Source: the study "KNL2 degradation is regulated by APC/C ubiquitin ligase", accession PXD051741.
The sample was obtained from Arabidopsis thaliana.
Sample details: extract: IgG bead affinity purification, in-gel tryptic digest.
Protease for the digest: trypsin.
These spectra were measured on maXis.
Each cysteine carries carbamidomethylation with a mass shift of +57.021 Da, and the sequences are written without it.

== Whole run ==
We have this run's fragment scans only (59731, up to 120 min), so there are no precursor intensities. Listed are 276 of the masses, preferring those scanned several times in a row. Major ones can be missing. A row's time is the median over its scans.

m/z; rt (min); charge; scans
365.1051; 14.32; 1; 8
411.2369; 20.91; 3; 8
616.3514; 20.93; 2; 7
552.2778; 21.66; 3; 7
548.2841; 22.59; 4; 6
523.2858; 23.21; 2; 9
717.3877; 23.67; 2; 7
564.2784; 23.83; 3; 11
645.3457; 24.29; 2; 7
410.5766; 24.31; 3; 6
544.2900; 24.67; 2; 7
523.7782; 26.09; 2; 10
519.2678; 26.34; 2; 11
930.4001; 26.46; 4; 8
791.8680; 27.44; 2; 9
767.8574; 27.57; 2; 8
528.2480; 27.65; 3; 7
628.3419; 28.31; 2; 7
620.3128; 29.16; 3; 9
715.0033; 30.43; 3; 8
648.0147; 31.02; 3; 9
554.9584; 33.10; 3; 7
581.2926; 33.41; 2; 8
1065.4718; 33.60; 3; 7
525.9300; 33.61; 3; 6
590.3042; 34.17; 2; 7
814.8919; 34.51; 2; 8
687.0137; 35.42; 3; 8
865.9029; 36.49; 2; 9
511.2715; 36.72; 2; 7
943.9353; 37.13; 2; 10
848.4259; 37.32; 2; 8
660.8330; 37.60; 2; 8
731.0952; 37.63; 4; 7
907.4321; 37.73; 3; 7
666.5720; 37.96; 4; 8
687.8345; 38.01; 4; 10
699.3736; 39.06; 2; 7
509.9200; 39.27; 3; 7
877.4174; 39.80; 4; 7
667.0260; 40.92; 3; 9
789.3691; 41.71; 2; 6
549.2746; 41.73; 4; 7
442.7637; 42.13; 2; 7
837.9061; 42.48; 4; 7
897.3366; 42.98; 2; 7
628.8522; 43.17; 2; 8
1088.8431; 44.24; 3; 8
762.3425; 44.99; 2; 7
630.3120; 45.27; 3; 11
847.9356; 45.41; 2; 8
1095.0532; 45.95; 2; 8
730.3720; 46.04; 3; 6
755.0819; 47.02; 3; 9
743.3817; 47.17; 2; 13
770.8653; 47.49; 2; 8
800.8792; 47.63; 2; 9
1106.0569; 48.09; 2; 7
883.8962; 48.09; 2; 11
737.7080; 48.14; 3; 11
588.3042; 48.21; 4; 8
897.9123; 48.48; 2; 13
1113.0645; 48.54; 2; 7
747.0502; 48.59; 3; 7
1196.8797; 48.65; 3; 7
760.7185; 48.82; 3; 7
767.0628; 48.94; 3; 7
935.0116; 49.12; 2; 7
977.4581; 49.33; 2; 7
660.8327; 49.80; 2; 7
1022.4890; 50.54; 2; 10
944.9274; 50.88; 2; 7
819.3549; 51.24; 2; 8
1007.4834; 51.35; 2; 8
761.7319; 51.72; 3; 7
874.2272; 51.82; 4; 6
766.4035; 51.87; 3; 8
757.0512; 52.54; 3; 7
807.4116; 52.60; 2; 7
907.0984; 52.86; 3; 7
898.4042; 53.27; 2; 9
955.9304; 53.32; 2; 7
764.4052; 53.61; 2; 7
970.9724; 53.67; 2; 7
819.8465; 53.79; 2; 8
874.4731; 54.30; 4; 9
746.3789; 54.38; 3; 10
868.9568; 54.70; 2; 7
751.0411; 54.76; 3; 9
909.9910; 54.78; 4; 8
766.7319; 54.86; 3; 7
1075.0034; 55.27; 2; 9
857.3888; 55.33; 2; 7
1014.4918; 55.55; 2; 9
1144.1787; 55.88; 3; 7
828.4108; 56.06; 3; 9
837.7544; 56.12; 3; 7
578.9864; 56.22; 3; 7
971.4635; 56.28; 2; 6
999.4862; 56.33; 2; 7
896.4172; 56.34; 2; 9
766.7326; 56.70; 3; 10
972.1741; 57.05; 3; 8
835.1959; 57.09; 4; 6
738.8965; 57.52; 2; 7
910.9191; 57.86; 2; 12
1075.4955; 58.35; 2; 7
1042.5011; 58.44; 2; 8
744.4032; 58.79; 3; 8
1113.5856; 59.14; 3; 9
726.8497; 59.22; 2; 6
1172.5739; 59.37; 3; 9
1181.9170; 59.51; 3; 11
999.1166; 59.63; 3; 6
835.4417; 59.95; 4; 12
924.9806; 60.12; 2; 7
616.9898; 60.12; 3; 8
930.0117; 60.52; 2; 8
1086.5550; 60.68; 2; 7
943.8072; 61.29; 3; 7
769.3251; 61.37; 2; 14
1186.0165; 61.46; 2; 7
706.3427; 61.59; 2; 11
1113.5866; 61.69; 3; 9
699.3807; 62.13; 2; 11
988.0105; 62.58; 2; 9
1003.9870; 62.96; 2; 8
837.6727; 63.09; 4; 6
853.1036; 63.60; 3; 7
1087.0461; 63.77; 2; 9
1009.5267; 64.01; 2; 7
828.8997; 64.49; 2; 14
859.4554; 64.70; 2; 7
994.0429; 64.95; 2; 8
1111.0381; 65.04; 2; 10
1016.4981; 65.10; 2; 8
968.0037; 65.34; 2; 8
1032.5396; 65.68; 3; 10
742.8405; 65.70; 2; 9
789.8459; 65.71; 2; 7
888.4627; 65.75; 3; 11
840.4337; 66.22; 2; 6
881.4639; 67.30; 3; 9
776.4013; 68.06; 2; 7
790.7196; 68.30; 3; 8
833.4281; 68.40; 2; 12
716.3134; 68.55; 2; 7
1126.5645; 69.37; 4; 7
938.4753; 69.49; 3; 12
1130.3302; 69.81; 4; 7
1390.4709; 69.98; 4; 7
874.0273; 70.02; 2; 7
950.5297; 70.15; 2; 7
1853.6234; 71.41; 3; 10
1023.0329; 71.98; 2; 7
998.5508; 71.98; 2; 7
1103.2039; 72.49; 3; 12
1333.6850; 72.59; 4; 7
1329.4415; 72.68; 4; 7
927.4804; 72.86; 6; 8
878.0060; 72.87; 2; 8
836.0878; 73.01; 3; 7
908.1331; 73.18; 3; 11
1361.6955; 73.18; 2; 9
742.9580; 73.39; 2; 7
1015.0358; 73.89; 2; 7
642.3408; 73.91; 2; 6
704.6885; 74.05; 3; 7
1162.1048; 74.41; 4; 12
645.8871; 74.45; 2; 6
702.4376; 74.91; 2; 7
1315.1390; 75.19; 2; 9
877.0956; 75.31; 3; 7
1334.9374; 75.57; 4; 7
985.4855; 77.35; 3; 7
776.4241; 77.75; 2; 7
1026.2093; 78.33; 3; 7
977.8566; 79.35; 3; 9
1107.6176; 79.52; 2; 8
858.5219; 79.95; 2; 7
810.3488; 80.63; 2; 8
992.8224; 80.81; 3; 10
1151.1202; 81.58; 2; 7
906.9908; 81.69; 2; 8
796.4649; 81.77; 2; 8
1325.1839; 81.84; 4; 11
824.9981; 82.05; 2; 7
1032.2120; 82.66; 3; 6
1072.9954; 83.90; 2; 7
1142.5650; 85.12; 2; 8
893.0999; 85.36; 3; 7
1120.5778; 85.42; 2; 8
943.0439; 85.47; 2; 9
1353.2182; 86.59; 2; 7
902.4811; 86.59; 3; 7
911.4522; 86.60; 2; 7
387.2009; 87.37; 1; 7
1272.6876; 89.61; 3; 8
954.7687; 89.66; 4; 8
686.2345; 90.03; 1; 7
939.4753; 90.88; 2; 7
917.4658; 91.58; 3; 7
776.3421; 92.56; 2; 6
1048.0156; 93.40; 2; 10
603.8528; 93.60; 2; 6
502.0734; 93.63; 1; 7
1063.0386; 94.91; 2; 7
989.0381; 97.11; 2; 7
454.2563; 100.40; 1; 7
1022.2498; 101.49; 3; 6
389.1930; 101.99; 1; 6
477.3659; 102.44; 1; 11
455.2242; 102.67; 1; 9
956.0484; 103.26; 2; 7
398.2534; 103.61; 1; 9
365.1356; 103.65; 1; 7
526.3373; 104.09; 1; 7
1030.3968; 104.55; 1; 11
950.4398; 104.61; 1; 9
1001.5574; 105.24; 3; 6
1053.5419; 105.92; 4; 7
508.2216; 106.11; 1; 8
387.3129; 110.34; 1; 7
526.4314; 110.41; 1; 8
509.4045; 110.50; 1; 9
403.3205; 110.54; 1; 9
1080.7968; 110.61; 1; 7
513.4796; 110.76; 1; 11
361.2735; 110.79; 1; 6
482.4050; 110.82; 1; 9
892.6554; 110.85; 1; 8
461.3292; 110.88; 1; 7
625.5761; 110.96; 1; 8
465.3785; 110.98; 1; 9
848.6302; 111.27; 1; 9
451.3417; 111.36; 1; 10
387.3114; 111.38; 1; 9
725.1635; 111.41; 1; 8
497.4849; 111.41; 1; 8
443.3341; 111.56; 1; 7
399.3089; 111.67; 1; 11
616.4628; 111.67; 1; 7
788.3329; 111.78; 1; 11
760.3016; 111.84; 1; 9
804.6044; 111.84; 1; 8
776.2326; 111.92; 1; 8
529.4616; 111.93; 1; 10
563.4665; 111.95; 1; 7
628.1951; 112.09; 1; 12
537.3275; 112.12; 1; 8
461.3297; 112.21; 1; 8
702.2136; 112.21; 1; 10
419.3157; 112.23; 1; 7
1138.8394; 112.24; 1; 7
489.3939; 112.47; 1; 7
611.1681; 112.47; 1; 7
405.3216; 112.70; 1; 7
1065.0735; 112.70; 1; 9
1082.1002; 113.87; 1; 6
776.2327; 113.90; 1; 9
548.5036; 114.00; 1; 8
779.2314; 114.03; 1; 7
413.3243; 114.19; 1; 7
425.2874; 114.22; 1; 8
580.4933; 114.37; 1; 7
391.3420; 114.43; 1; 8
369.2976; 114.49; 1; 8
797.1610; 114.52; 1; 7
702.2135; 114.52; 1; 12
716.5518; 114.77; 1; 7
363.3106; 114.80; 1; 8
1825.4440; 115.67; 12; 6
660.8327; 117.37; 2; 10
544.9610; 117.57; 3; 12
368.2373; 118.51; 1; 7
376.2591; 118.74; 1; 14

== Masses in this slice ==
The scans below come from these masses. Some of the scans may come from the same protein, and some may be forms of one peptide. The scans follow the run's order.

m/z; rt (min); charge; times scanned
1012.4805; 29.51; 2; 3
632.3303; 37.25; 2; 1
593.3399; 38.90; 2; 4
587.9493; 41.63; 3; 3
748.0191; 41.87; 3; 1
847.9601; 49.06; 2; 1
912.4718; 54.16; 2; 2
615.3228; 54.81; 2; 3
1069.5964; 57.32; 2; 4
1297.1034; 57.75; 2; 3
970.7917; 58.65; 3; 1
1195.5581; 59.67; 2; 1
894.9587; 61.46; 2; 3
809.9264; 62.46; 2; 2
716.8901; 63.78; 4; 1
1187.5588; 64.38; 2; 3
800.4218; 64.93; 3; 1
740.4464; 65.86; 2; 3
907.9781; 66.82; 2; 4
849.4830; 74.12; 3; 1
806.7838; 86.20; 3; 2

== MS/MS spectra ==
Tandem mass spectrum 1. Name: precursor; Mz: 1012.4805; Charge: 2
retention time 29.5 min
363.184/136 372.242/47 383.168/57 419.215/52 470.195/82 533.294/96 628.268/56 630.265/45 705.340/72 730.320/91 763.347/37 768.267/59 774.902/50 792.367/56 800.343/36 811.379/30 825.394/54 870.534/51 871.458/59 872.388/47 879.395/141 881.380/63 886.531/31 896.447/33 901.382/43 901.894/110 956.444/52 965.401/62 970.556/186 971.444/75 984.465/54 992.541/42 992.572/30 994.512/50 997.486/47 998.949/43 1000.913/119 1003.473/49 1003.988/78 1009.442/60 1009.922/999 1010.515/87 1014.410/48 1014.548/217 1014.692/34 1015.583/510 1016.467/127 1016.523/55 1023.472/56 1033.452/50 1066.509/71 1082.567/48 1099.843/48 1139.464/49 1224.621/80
Annotation: [(363.184, "y3"), (383.168, "b4"), (470.195, "b5"), (533.294, "y5"), (628.268, "b7"), (800.343, "b9"), (825.394, "y7"), (984.465, "b11"), (1003.473, "precursor-H2O++"), (1003.988, "precursor-NH3++"), (1023.472, "y9-NH3"), (1224.621, "y11")]
Possible sequences:
1. ASSHSSATAALQSEYGLSEK	highly likely
Protein: DNA gyrase subunit A, chloroplastic/mitochondrial (GYRA, Q9CAF6)

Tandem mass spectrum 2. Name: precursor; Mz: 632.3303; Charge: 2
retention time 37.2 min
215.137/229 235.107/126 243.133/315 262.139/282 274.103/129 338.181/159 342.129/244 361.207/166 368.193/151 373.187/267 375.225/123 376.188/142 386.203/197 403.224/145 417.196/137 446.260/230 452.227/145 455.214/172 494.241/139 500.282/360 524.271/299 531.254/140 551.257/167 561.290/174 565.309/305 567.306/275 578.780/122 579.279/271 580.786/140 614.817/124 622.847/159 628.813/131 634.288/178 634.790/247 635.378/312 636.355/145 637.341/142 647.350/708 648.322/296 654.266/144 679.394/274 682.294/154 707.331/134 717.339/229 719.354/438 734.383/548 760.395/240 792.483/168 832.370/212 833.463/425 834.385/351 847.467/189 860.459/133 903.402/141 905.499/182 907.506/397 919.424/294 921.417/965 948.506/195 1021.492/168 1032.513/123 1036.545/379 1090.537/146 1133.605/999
Annotation: [(386.203, "y3-NH3"), (403.224, "y3"), (417.196, "b4"), (647.350, "y5"), (734.383, "y6"), (847.467, "y7"), (948.506, "y8")]
Possible sequences:
1. SVETLSPFQQK	more likely than not
Protein: 6-phosphofructo-2-kinase/fructose-2,6-bisphosphatase (FKFBP, Q9MB58), if the peptide is right
Likely also present: IPVLGHADGICHVYVDK (3+), giving y2 262.139, y3 361.207, y4 524.271, y6 760.395, b9 860.459, y9 1090.537

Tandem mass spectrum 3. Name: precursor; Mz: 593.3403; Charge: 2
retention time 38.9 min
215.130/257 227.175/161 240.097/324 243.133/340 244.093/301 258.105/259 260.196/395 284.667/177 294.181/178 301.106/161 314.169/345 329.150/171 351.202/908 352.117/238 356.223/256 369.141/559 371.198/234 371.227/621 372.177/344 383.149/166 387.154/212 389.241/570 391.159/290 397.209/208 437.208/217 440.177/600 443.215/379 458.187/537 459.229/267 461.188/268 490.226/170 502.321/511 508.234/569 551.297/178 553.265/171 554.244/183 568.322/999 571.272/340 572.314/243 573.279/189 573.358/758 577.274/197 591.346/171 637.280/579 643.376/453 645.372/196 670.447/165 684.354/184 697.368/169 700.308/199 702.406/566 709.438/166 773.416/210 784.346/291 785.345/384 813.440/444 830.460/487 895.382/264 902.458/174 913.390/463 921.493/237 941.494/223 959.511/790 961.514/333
Annotation: [(227.175, "b2"), (260.196, "y2"), (314.169, "int. EAI"), (356.223, "b3"), (371.227, "y3-H2O"), (389.241, "y3"), (443.215, "int. EAIE"), (458.187, "int. EQEA"), (502.321, "y4"), (573.358, "y5"), (684.354, "b6"), (702.406, "y6"), (813.440, "y7-NH3"), (830.460, "y7"), (941.494, "y8-H2O"), (959.511, "y8")]
Possible sequences:
1. LIEQEAIELK	almost certain
Protein: DNA gyrase subunit A, chloroplastic/mitochondrial (GYRA, Q9CAF6)

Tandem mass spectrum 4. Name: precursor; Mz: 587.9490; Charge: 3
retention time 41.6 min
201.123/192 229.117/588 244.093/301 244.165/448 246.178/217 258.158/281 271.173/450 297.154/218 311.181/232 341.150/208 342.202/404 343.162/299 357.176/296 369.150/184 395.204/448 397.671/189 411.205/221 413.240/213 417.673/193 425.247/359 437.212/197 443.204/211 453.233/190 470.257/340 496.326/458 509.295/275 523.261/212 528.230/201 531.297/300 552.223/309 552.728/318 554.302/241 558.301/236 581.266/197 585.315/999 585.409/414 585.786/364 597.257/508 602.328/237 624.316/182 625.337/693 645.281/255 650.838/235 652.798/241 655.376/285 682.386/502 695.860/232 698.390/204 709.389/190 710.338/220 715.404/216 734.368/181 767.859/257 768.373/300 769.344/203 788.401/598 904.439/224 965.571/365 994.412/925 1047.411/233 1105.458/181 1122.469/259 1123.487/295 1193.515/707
Annotation: no assignments
Possible sequences: no peptide assigned

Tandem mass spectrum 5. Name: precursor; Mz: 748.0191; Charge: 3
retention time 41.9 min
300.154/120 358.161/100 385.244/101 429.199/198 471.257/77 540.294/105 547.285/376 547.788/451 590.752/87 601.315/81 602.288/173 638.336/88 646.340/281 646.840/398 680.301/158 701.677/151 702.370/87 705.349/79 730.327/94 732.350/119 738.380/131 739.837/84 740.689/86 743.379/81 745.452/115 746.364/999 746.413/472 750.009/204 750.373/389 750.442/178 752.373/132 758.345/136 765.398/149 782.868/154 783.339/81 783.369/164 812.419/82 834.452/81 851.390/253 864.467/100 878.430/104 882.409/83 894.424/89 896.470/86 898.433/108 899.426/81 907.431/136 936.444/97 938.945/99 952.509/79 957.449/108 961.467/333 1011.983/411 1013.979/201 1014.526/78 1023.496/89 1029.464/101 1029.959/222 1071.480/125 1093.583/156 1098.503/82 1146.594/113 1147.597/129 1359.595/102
Annotation: [(300.154, "b3"), (429.199, "b4"), (680.301, "y11++"), (758.345, "y13++"), (896.470, "y7"), (907.431, "y16++"), (1029.464, "y18++"), (1029.959, "y18++ isotope"), (1359.595, "y11")]
Possible sequences:
1. ALDEINAGVCDGMTYEEVKK	more likely than not
Protein: 6-phosphofructo-2-kinase/fructose-2,6-bisphosphatase (FKFBP, Q9MB58), if the peptide is right

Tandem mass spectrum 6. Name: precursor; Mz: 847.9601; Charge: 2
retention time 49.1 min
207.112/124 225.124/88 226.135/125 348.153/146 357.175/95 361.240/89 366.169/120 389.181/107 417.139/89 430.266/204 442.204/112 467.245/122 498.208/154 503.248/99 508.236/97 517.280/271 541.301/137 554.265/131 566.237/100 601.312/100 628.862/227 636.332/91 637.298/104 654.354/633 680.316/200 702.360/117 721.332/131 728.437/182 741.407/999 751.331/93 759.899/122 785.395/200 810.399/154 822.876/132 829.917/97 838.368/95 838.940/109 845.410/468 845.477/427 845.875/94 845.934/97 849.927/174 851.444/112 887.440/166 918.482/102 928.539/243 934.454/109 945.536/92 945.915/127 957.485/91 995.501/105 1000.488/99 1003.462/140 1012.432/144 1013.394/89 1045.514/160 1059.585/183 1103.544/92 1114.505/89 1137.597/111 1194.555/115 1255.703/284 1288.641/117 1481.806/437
Annotation: [(430.266, "y4"), (541.301, "y5-NH3"), (554.265, "int. PEPVM"), (636.332, "b6"), (728.437, "y7"), (741.407, "y14++"), (838.940, "precursor-H2O++"), (928.539, "y9"), (1059.585, "y10"), (1137.597, "b11"), (1255.703, "y12"), (1481.806, "y14")]
Possible sequences:
1. NVPEPVMSLAVQPVSK	highly likely
Protein: Elongation factor G-1, mitochondrial (MEFG1, Q9C641) (or a close relative)

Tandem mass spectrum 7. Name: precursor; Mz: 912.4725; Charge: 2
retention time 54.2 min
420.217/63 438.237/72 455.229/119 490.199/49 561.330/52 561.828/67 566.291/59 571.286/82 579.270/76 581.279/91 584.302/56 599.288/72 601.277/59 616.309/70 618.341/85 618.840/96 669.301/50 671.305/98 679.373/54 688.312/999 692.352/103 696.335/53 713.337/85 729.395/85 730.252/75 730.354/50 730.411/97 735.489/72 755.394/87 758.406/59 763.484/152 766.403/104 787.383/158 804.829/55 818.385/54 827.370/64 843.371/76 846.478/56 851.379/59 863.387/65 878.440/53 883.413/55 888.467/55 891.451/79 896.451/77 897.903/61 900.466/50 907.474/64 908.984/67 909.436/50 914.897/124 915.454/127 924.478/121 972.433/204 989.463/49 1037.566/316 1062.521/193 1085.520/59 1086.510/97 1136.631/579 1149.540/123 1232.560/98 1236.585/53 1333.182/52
Annotation: [(566.291, "b5"), (679.373, "b6"), (688.312, "y6"), (766.403, "b7"), (787.383, "y7"), (900.466, "y8"), (924.478, "b9"), (1037.566, "b10"), (1136.631, "b11")]
Possible sequences:
1. VSHIELSSAIVPNLESE	highly likely
Protein: Protein ENHANCED DISEASE RESISTANCE 2 (EDR2, F4JSE7)

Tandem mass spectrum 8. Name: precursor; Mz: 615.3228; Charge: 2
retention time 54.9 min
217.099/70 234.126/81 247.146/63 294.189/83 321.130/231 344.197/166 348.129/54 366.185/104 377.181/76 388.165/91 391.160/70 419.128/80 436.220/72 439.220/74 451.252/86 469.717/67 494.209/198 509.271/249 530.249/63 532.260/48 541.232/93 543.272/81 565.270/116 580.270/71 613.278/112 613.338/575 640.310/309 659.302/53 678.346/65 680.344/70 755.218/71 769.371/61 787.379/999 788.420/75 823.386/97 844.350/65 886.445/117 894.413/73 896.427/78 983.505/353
Annotation: [(247.146, "b2"), (344.197, "b3"), (509.271, "y5"), (532.260, "int. PVFMG"), (640.310, "y6"), (769.371, "y7-H2O"), (787.379, "y7"), (886.445, "y8"), (983.505, "y9")]
Possible sequences:
1. FVPVFMGSAFK	almost certain
Protein: Elongation factor G-1, mitochondrial (MEFG1, Q9C641) (or a close relative)

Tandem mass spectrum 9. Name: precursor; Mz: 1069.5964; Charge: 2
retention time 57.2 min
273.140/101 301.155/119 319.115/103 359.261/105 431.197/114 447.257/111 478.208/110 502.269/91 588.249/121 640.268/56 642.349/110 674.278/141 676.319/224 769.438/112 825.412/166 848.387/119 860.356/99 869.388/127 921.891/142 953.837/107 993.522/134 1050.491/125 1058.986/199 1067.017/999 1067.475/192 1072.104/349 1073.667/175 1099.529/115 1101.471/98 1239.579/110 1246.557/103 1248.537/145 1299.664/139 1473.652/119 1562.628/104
Annotation: no assignments
Possible sequences: no peptide assigned

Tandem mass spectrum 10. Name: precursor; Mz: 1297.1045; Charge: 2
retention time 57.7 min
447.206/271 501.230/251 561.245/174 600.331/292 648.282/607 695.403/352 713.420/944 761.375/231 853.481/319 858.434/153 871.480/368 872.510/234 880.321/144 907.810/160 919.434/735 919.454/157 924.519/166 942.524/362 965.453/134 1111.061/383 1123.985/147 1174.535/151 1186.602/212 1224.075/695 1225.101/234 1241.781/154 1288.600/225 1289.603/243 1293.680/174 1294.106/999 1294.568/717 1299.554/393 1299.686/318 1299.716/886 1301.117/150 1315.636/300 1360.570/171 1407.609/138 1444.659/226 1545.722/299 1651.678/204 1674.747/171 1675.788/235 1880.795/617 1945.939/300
Annotation: [(447.206, "y4"), (561.245, "y5"), (600.331, "b6"), (648.282, "y6"), (695.403, "b7-H2O"), (713.420, "b7"), (761.375, "y7"), (853.481, "b9-H2O"), (871.480, "b9"), (919.434, "y9"), (924.519, "b10-H2O"), (942.524, "b10"), (1186.602, "b12"), (1288.600, "precursor-NH3++"), (1315.636, "b13"), (1407.609, "y13"), (1444.659, "b14"), (1545.722, "b15"), (1651.678, "y15"), (1674.747, "b16"), (1880.795, "y18"), (1945.939, "b19")]
Possible sequences:
1. IQSASLISAADEEETEGTLSNEAVE	almost certain
Protein: DNA gyrase subunit A, chloroplastic/mitochondrial (GYRA, Q9CAF6)

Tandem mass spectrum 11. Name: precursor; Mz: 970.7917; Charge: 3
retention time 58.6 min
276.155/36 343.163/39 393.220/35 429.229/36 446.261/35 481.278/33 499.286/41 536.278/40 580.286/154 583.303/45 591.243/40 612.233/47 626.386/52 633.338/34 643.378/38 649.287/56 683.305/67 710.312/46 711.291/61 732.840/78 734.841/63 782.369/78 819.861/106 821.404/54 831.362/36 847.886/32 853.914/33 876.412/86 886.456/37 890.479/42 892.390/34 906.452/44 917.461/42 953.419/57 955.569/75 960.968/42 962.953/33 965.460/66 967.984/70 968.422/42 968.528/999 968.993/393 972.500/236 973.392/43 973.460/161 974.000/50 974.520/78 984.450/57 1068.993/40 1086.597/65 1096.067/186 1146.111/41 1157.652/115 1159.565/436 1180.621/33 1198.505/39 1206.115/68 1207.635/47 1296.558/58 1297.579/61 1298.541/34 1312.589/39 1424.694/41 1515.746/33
Annotation: [(276.155, "y2"), (343.163, "int. ENV"), (429.229, "y4-NH3"), (446.261, "y4"), (580.286, "y11++"), (819.861, "b16++"), (876.412, "b17++"), (973.460, "y9-H2O"), (1159.565, "y11"), (1296.558, "b12"), (1515.746, "y15")]
Possible sequences:
1. AYFFHGSSGENVVAGDIPADMEGLVAEK	about even
Protein: Elongation factor G-1, mitochondrial (MEFG1, Q9C641), if the peptide is right

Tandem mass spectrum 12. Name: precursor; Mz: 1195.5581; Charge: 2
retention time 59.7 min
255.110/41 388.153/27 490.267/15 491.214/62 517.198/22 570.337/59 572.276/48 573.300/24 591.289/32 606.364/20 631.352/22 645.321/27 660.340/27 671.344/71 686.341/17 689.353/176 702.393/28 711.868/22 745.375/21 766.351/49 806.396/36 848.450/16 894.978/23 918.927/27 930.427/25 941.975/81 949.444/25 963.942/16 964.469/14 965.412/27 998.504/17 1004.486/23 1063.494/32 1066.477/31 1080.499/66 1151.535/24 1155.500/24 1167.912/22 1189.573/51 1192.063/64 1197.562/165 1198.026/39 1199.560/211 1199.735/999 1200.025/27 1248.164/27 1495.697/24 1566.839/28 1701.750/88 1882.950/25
Annotation: [(491.214, "b4"), (572.276, "b5-H2O"), (671.344, "b6-H2O"), (689.353, "b6"), (1701.750, "y16")]
Possible sequences:
1. EM[+15.9949]TIVVPDSSNIYSAFGEAESK	about even
Protein: 6-phosphofructo-2-kinase/fructose-2,6-bisphosphatase (FKFBP, Q9MB58), if the peptide is right

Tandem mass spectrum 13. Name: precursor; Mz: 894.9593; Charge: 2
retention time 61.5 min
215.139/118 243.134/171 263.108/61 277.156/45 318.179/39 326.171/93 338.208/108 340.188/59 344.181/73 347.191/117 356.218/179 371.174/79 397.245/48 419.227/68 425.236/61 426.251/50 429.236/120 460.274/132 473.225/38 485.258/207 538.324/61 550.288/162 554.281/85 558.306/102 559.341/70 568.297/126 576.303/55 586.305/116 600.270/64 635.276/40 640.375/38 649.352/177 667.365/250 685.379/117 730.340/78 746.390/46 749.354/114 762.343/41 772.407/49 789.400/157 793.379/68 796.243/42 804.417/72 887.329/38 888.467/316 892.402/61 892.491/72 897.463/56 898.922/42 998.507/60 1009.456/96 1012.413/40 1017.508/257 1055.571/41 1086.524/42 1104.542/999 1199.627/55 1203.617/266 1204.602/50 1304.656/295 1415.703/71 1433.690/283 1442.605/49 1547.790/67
Annotation: [(215.139, "a2"), (243.134, "b2"), (326.171, "int. IET-H2O"), (338.208, "b3-H2O"), (344.181, "int. IET"), (347.191, "y3"), (356.218, "b3"), (460.274, "y4"), (485.258, "b4"), (559.341, "y5"), (568.297, "b5-H2O"), (586.305, "b5"), (667.365, "b6-H2O"), (685.379, "b6"), (772.407, "b7"), (789.400, "y7"), (888.467, "y8"), (1017.508, "y9"), (1086.524, "y10-H2O"), (1104.542, "y10"), (1203.617, "y11"), (1304.656, "y12"), (1415.703, "y13-H2O"), (1433.690, "y13")]
Possible sequences:
1. ELIETVSEVDDVLAEK	almost certain
Protein: Elongation factor G-1, mitochondrial (MEFG1, Q9C641) (or a close relative)

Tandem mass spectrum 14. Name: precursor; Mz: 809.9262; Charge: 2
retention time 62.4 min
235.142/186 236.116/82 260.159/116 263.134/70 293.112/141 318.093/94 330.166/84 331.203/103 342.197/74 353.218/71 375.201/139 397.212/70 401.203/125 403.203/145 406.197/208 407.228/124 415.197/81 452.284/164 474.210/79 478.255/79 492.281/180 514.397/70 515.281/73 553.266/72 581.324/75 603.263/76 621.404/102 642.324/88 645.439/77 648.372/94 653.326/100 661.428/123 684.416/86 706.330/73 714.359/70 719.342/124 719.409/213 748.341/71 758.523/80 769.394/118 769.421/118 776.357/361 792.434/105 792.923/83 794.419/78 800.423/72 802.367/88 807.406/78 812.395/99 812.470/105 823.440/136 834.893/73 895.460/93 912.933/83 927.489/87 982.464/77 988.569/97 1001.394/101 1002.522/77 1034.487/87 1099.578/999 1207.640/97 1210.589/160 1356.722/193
Annotation: [(235.142, "a2"), (263.134, "b2"), (331.203, "y3"), (719.342, "y6"), (776.357, "y7"), (1002.522, "y9"), (1099.578, "y10"), (1356.722, "y13")]
Possible sequences:
1. VYGSLPLIGSWDPSK	more likely than not
Protein: 6-phosphofructo-2-kinase/fructose-2,6-bisphosphatase (FKFBP, Q9MB58), if the peptide is right

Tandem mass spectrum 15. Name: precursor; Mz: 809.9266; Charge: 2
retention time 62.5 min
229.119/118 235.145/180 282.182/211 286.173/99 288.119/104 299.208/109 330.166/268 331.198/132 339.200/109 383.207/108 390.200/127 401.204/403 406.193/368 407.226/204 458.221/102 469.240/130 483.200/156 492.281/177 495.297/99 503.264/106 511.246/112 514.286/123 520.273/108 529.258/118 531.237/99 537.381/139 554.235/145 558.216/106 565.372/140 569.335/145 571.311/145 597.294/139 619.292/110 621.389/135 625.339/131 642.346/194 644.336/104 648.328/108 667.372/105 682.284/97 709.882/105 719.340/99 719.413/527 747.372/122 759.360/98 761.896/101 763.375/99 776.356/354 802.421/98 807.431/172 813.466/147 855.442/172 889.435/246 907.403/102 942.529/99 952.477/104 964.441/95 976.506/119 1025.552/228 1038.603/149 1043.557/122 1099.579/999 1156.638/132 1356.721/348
Annotation: [(235.145, "a2"), (331.198, "y3"), (492.281, "a5"), (520.273, "b5"), (719.340, "y6"), (776.356, "y7"), (889.435, "y8"), (1099.579, "y10"), (1356.721, "y13")]
Possible sequences:
1. VYGSLPLIGSWDPSK	highly likely
Protein: 6-phosphofructo-2-kinase/fructose-2,6-bisphosphatase (FKFBP, Q9MB58)

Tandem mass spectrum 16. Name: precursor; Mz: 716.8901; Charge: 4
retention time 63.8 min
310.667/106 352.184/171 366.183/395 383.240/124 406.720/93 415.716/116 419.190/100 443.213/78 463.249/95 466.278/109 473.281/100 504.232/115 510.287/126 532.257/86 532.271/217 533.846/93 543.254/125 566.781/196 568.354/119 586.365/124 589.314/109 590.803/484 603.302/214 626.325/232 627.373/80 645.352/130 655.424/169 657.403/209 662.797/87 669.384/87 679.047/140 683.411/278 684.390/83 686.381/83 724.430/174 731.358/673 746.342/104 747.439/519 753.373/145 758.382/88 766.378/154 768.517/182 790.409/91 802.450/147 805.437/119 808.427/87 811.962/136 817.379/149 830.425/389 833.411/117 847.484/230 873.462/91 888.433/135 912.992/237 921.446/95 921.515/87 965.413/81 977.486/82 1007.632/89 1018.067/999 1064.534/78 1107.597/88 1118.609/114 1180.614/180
Annotation: [(366.183, "b7++"), (383.240, "y3"), (415.716, "b8++"), (466.278, "y12+++"), (504.232, "b5"), (568.354, "y10++"), (603.302, "b6"), (679.047, "y18+++"), (724.430, "y6"), (731.358, "b7"), (790.409, "b22+++"), (830.425, "b8"), (912.992, "y16++"), (1007.632, "y9"), (1018.067, "y18++")]
Possible sequences:
1. HHSAAVQVPIGLEENFQGLIDLIHVK	highly likely
Protein: Elongation factor G-1, mitochondrial (MEFG1, Q9C641) (or a close relative)

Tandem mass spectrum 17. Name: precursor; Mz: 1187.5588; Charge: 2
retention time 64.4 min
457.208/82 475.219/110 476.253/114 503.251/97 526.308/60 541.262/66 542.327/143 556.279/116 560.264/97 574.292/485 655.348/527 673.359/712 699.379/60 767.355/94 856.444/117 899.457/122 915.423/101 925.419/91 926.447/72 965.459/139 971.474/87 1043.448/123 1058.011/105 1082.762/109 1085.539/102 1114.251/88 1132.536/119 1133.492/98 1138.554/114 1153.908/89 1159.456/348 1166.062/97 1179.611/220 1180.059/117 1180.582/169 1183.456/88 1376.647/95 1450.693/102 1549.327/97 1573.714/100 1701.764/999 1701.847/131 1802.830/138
Annotation: [(457.208, "b4-H2O"), (475.219, "b4"), (556.279, "b5-H2O"), (574.292, "b5"), (655.348, "b6-H2O"), (673.359, "b6"), (767.355, "y7"), (925.419, "y9"), (1701.764, "y16")]
Possible sequences:
1. EMTIVVPDSSNIYSAFGEAESK	about even
Protein: 6-phosphofructo-2-kinase/fructose-2,6-bisphosphatase (FKFBP, Q9MB58), if the peptide is right

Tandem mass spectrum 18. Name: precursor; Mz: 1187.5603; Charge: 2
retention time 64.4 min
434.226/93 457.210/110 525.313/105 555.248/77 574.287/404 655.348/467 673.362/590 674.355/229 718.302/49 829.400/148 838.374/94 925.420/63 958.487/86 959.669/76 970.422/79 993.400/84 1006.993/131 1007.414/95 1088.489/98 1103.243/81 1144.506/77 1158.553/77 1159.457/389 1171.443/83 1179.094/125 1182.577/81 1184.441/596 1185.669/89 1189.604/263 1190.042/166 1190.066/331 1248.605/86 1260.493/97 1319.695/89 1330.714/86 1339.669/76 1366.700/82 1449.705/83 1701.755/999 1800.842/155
Annotation: [(434.226, "y4"), (457.210, "b4-H2O"), (574.287, "b5"), (655.348, "b6-H2O"), (673.362, "b6"), (925.420, "y9"), (1006.993, "y19++"), (1088.489, "y10"), (1449.705, "b13"), (1701.755, "y16"), (1800.842, "y17")]
Possible sequences:
1. EMTIVVPDSSNIYSAFGEAESK	highly likely
Protein: 6-phosphofructo-2-kinase/fructose-2,6-bisphosphatase (FKFBP, Q9MB58)

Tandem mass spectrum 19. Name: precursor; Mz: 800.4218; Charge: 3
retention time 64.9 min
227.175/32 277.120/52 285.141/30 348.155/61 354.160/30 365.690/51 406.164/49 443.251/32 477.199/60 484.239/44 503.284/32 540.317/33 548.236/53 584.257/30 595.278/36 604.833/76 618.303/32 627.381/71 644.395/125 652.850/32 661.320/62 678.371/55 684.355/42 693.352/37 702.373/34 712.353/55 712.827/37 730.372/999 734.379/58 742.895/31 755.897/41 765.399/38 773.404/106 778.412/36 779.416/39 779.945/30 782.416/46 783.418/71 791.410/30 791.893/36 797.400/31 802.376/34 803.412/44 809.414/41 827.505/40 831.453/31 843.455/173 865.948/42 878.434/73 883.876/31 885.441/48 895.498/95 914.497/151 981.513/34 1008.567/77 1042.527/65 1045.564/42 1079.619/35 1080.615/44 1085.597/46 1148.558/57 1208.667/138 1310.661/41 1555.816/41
Annotation: [(227.175, "int. IL"), (277.120, "int. EF"), (348.155, "int. AEF"), (365.690, "y6++"), (406.164, "int. EFE"), (477.199, "int. AEFE"), (540.317, "b5"), (730.372, "y6"), (782.416, "b7"), (783.418, "b7 isotope"), (843.455, "y7"), (895.498, "b8"), (914.497, "y8"), (1079.619, "b10"), (1080.615, "b10 isotope"), (1208.667, "b11"), (1555.816, "b14")]
Possible sequences:
1. GILQQNQIIAEFEALPEQTQK with an M+1 precursor	highly likely
Protein: a variant or close relative of Sucrose synthase 1 (SUS1, P49040)

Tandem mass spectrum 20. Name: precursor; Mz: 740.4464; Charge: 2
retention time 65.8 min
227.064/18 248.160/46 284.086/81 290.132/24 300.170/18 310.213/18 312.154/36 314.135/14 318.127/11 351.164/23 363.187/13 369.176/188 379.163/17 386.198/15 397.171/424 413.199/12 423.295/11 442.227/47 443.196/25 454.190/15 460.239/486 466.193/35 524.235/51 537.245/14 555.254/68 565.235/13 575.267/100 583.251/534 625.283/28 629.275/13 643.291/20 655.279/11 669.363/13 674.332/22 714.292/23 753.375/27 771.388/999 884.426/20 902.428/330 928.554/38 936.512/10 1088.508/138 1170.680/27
Annotation: no assignments
Possible sequences: unknown

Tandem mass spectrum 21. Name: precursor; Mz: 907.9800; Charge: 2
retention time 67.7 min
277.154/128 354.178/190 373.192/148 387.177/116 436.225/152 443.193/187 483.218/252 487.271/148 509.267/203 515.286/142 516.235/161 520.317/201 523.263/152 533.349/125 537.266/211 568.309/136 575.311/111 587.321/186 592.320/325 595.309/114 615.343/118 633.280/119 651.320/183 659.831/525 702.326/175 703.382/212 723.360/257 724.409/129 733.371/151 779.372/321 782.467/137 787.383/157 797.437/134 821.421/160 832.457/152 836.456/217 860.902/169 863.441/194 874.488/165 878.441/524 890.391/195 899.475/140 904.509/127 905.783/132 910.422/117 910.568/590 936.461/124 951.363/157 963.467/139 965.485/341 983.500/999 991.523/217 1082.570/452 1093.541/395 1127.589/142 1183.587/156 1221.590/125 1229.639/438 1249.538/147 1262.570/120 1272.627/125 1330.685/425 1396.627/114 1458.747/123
Relative to scan 8, the neutral mass is about 585.31 Da heavier. Shared peaks include scan 8's y5, y7 and y9. Shifted by that mass: scan 8's b2 to 832.457 (b8 here).
Annotation: [(277.154, "y2-NH3"), (509.267, "y5"), (568.309, "b6-H2O"), (787.383, "y7"), (832.457, "b8"), (965.485, "y9-H2O"), (983.500, "y9"), (1082.570, "y10"), (1229.639, "y11"), (1330.685, "y12"), (1458.747, "y13")]
Possible sequences:
1. ATIAQTFVPVFMGSAFK	highly likely
Protein: Elongation factor G-1, mitochondrial (MEFG1, Q9C641)

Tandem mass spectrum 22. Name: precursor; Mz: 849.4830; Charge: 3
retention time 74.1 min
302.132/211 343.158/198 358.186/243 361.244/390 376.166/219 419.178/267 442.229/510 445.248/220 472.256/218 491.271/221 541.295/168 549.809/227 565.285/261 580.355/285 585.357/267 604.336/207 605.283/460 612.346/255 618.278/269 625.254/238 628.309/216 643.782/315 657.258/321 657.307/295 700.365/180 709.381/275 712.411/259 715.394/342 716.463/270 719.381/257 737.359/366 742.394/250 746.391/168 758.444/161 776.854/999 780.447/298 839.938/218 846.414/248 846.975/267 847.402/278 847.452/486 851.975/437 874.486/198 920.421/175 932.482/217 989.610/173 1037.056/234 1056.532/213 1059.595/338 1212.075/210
Annotation: [(361.244, "y3"), (580.355, "b11++"), (585.357, "y5-H2O"), (604.336, "b5-NH3"), (716.463, "y6"), (742.394, "y13-NH3++"), (989.610, "b9"), (1037.056, "b19++"), (1059.595, "y9")]
Possible sequences:
1. KHIIEGIVVGLDNVDEVIELITK	highly likely
Protein: DNA gyrase subunit A, chloroplastic/mitochondrial (GYRA, Q9CAF6)

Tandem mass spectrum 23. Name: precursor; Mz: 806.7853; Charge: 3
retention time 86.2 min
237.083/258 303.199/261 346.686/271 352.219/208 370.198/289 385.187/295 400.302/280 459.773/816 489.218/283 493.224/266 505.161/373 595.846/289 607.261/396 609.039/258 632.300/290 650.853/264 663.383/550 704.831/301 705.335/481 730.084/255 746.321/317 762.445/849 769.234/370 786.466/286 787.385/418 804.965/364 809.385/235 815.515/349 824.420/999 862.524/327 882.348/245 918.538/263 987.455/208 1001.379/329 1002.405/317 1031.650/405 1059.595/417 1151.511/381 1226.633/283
Annotation: [(459.773, "b9++"), (663.383, "b6"), (762.445, "b7"), (815.515, "y7"), (918.538, "b9"), (1059.595, "y9")]
Possible sequences:
1. HIIEGIVVGLDNVDEVIELITK	about even
Protein: DNA gyrase subunit A, chloroplastic/mitochondrial (GYRA, Q9CAF6), if the peptide is right

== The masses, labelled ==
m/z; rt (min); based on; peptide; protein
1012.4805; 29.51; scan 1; ASSHSSATAALQSEYGLSEK; GYRA
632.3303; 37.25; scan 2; SVETLSPFQQK (uncertain); FKFBP, if the peptide is right
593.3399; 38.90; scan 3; LIEQEAIELK; GYRA
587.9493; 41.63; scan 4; no label; -
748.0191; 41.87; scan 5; ALDEINAGVCDGMTYEEVKK (uncertain); FKFBP, if the peptide is right
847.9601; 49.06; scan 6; NVPEPVMSLAVQPVSK; MEFG1 (or a close relative)
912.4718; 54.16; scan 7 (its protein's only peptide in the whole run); VSHIELSSAIVPNLESE; EDR2 (rests on one peptide)
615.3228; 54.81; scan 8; FVPVFMGSAFK; MEFG1 (or a close relative)
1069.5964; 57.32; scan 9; no label; -
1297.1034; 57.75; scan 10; IQSASLISAADEEETEGTLSNEAVE; GYRA
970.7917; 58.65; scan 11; AYFFHGSSGENVVAGDIPADMEGLVAEK (uncertain); MEFG1, if the peptide is right
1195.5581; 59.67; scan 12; EM[+15.9949]TIVVPDSSNIYSAFGEAESK (uncertain); FKFBP, if the peptide is right
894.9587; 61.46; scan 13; ELIETVSEVDDVLAEK; MEFG1 (or a close relative)
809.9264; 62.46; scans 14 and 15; VYGSLPLIGSWDPSK; FKFBP
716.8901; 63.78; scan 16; HHSAAVQVPIGLEENFQGLIDLIHVK; MEFG1 (or a close relative)
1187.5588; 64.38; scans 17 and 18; EMTIVVPDSSNIYSAFGEAESK; FKFBP
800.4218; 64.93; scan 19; GILQQNQIIAEFEALPEQTQK with an M+1 precursor; a variant or close relative of SUS1
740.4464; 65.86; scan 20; no label; -
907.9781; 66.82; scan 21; ATIAQTFVPVFMGSAFK; MEFG1
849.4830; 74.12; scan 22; KHIIEGIVVGLDNVDEVIELITK; GYRA
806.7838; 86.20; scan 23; HIIEGIVVGLDNVDEVIELITK (uncertain); GYRA, if the peptide is right

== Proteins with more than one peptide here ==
- Scans 1, 3, 10 and 22: 4 peptides of DNA gyrase subunit A, chloroplastic/mitochondrial (GYRA, Q9CAF6). These scans cover residues 472-514, 562-571 and 922-946 of its 950 residues. Scan 23 may belong here too.
- Scans 6, 8, 13, 16 and 21: 5 peptides of Elongation factor G-1, mitochondrial (MEFG1, Q9C641). These scans cover residues 215-240, 271-286, 305-321 and 457-472 of its 754 residues. 4 of the peptides could also come from a close relative. Scan 11 may belong here too.
- Scans 15 and 18: 2 peptides of 6-phosphofructo-2-kinase/fructose-2,6-bisphosphatase (FKFBP, Q9MB58). These scans cover residues 42-56 and 249-270 of its 744 residues. Scans 2, 5, 12, 14 and 17 may belong here too.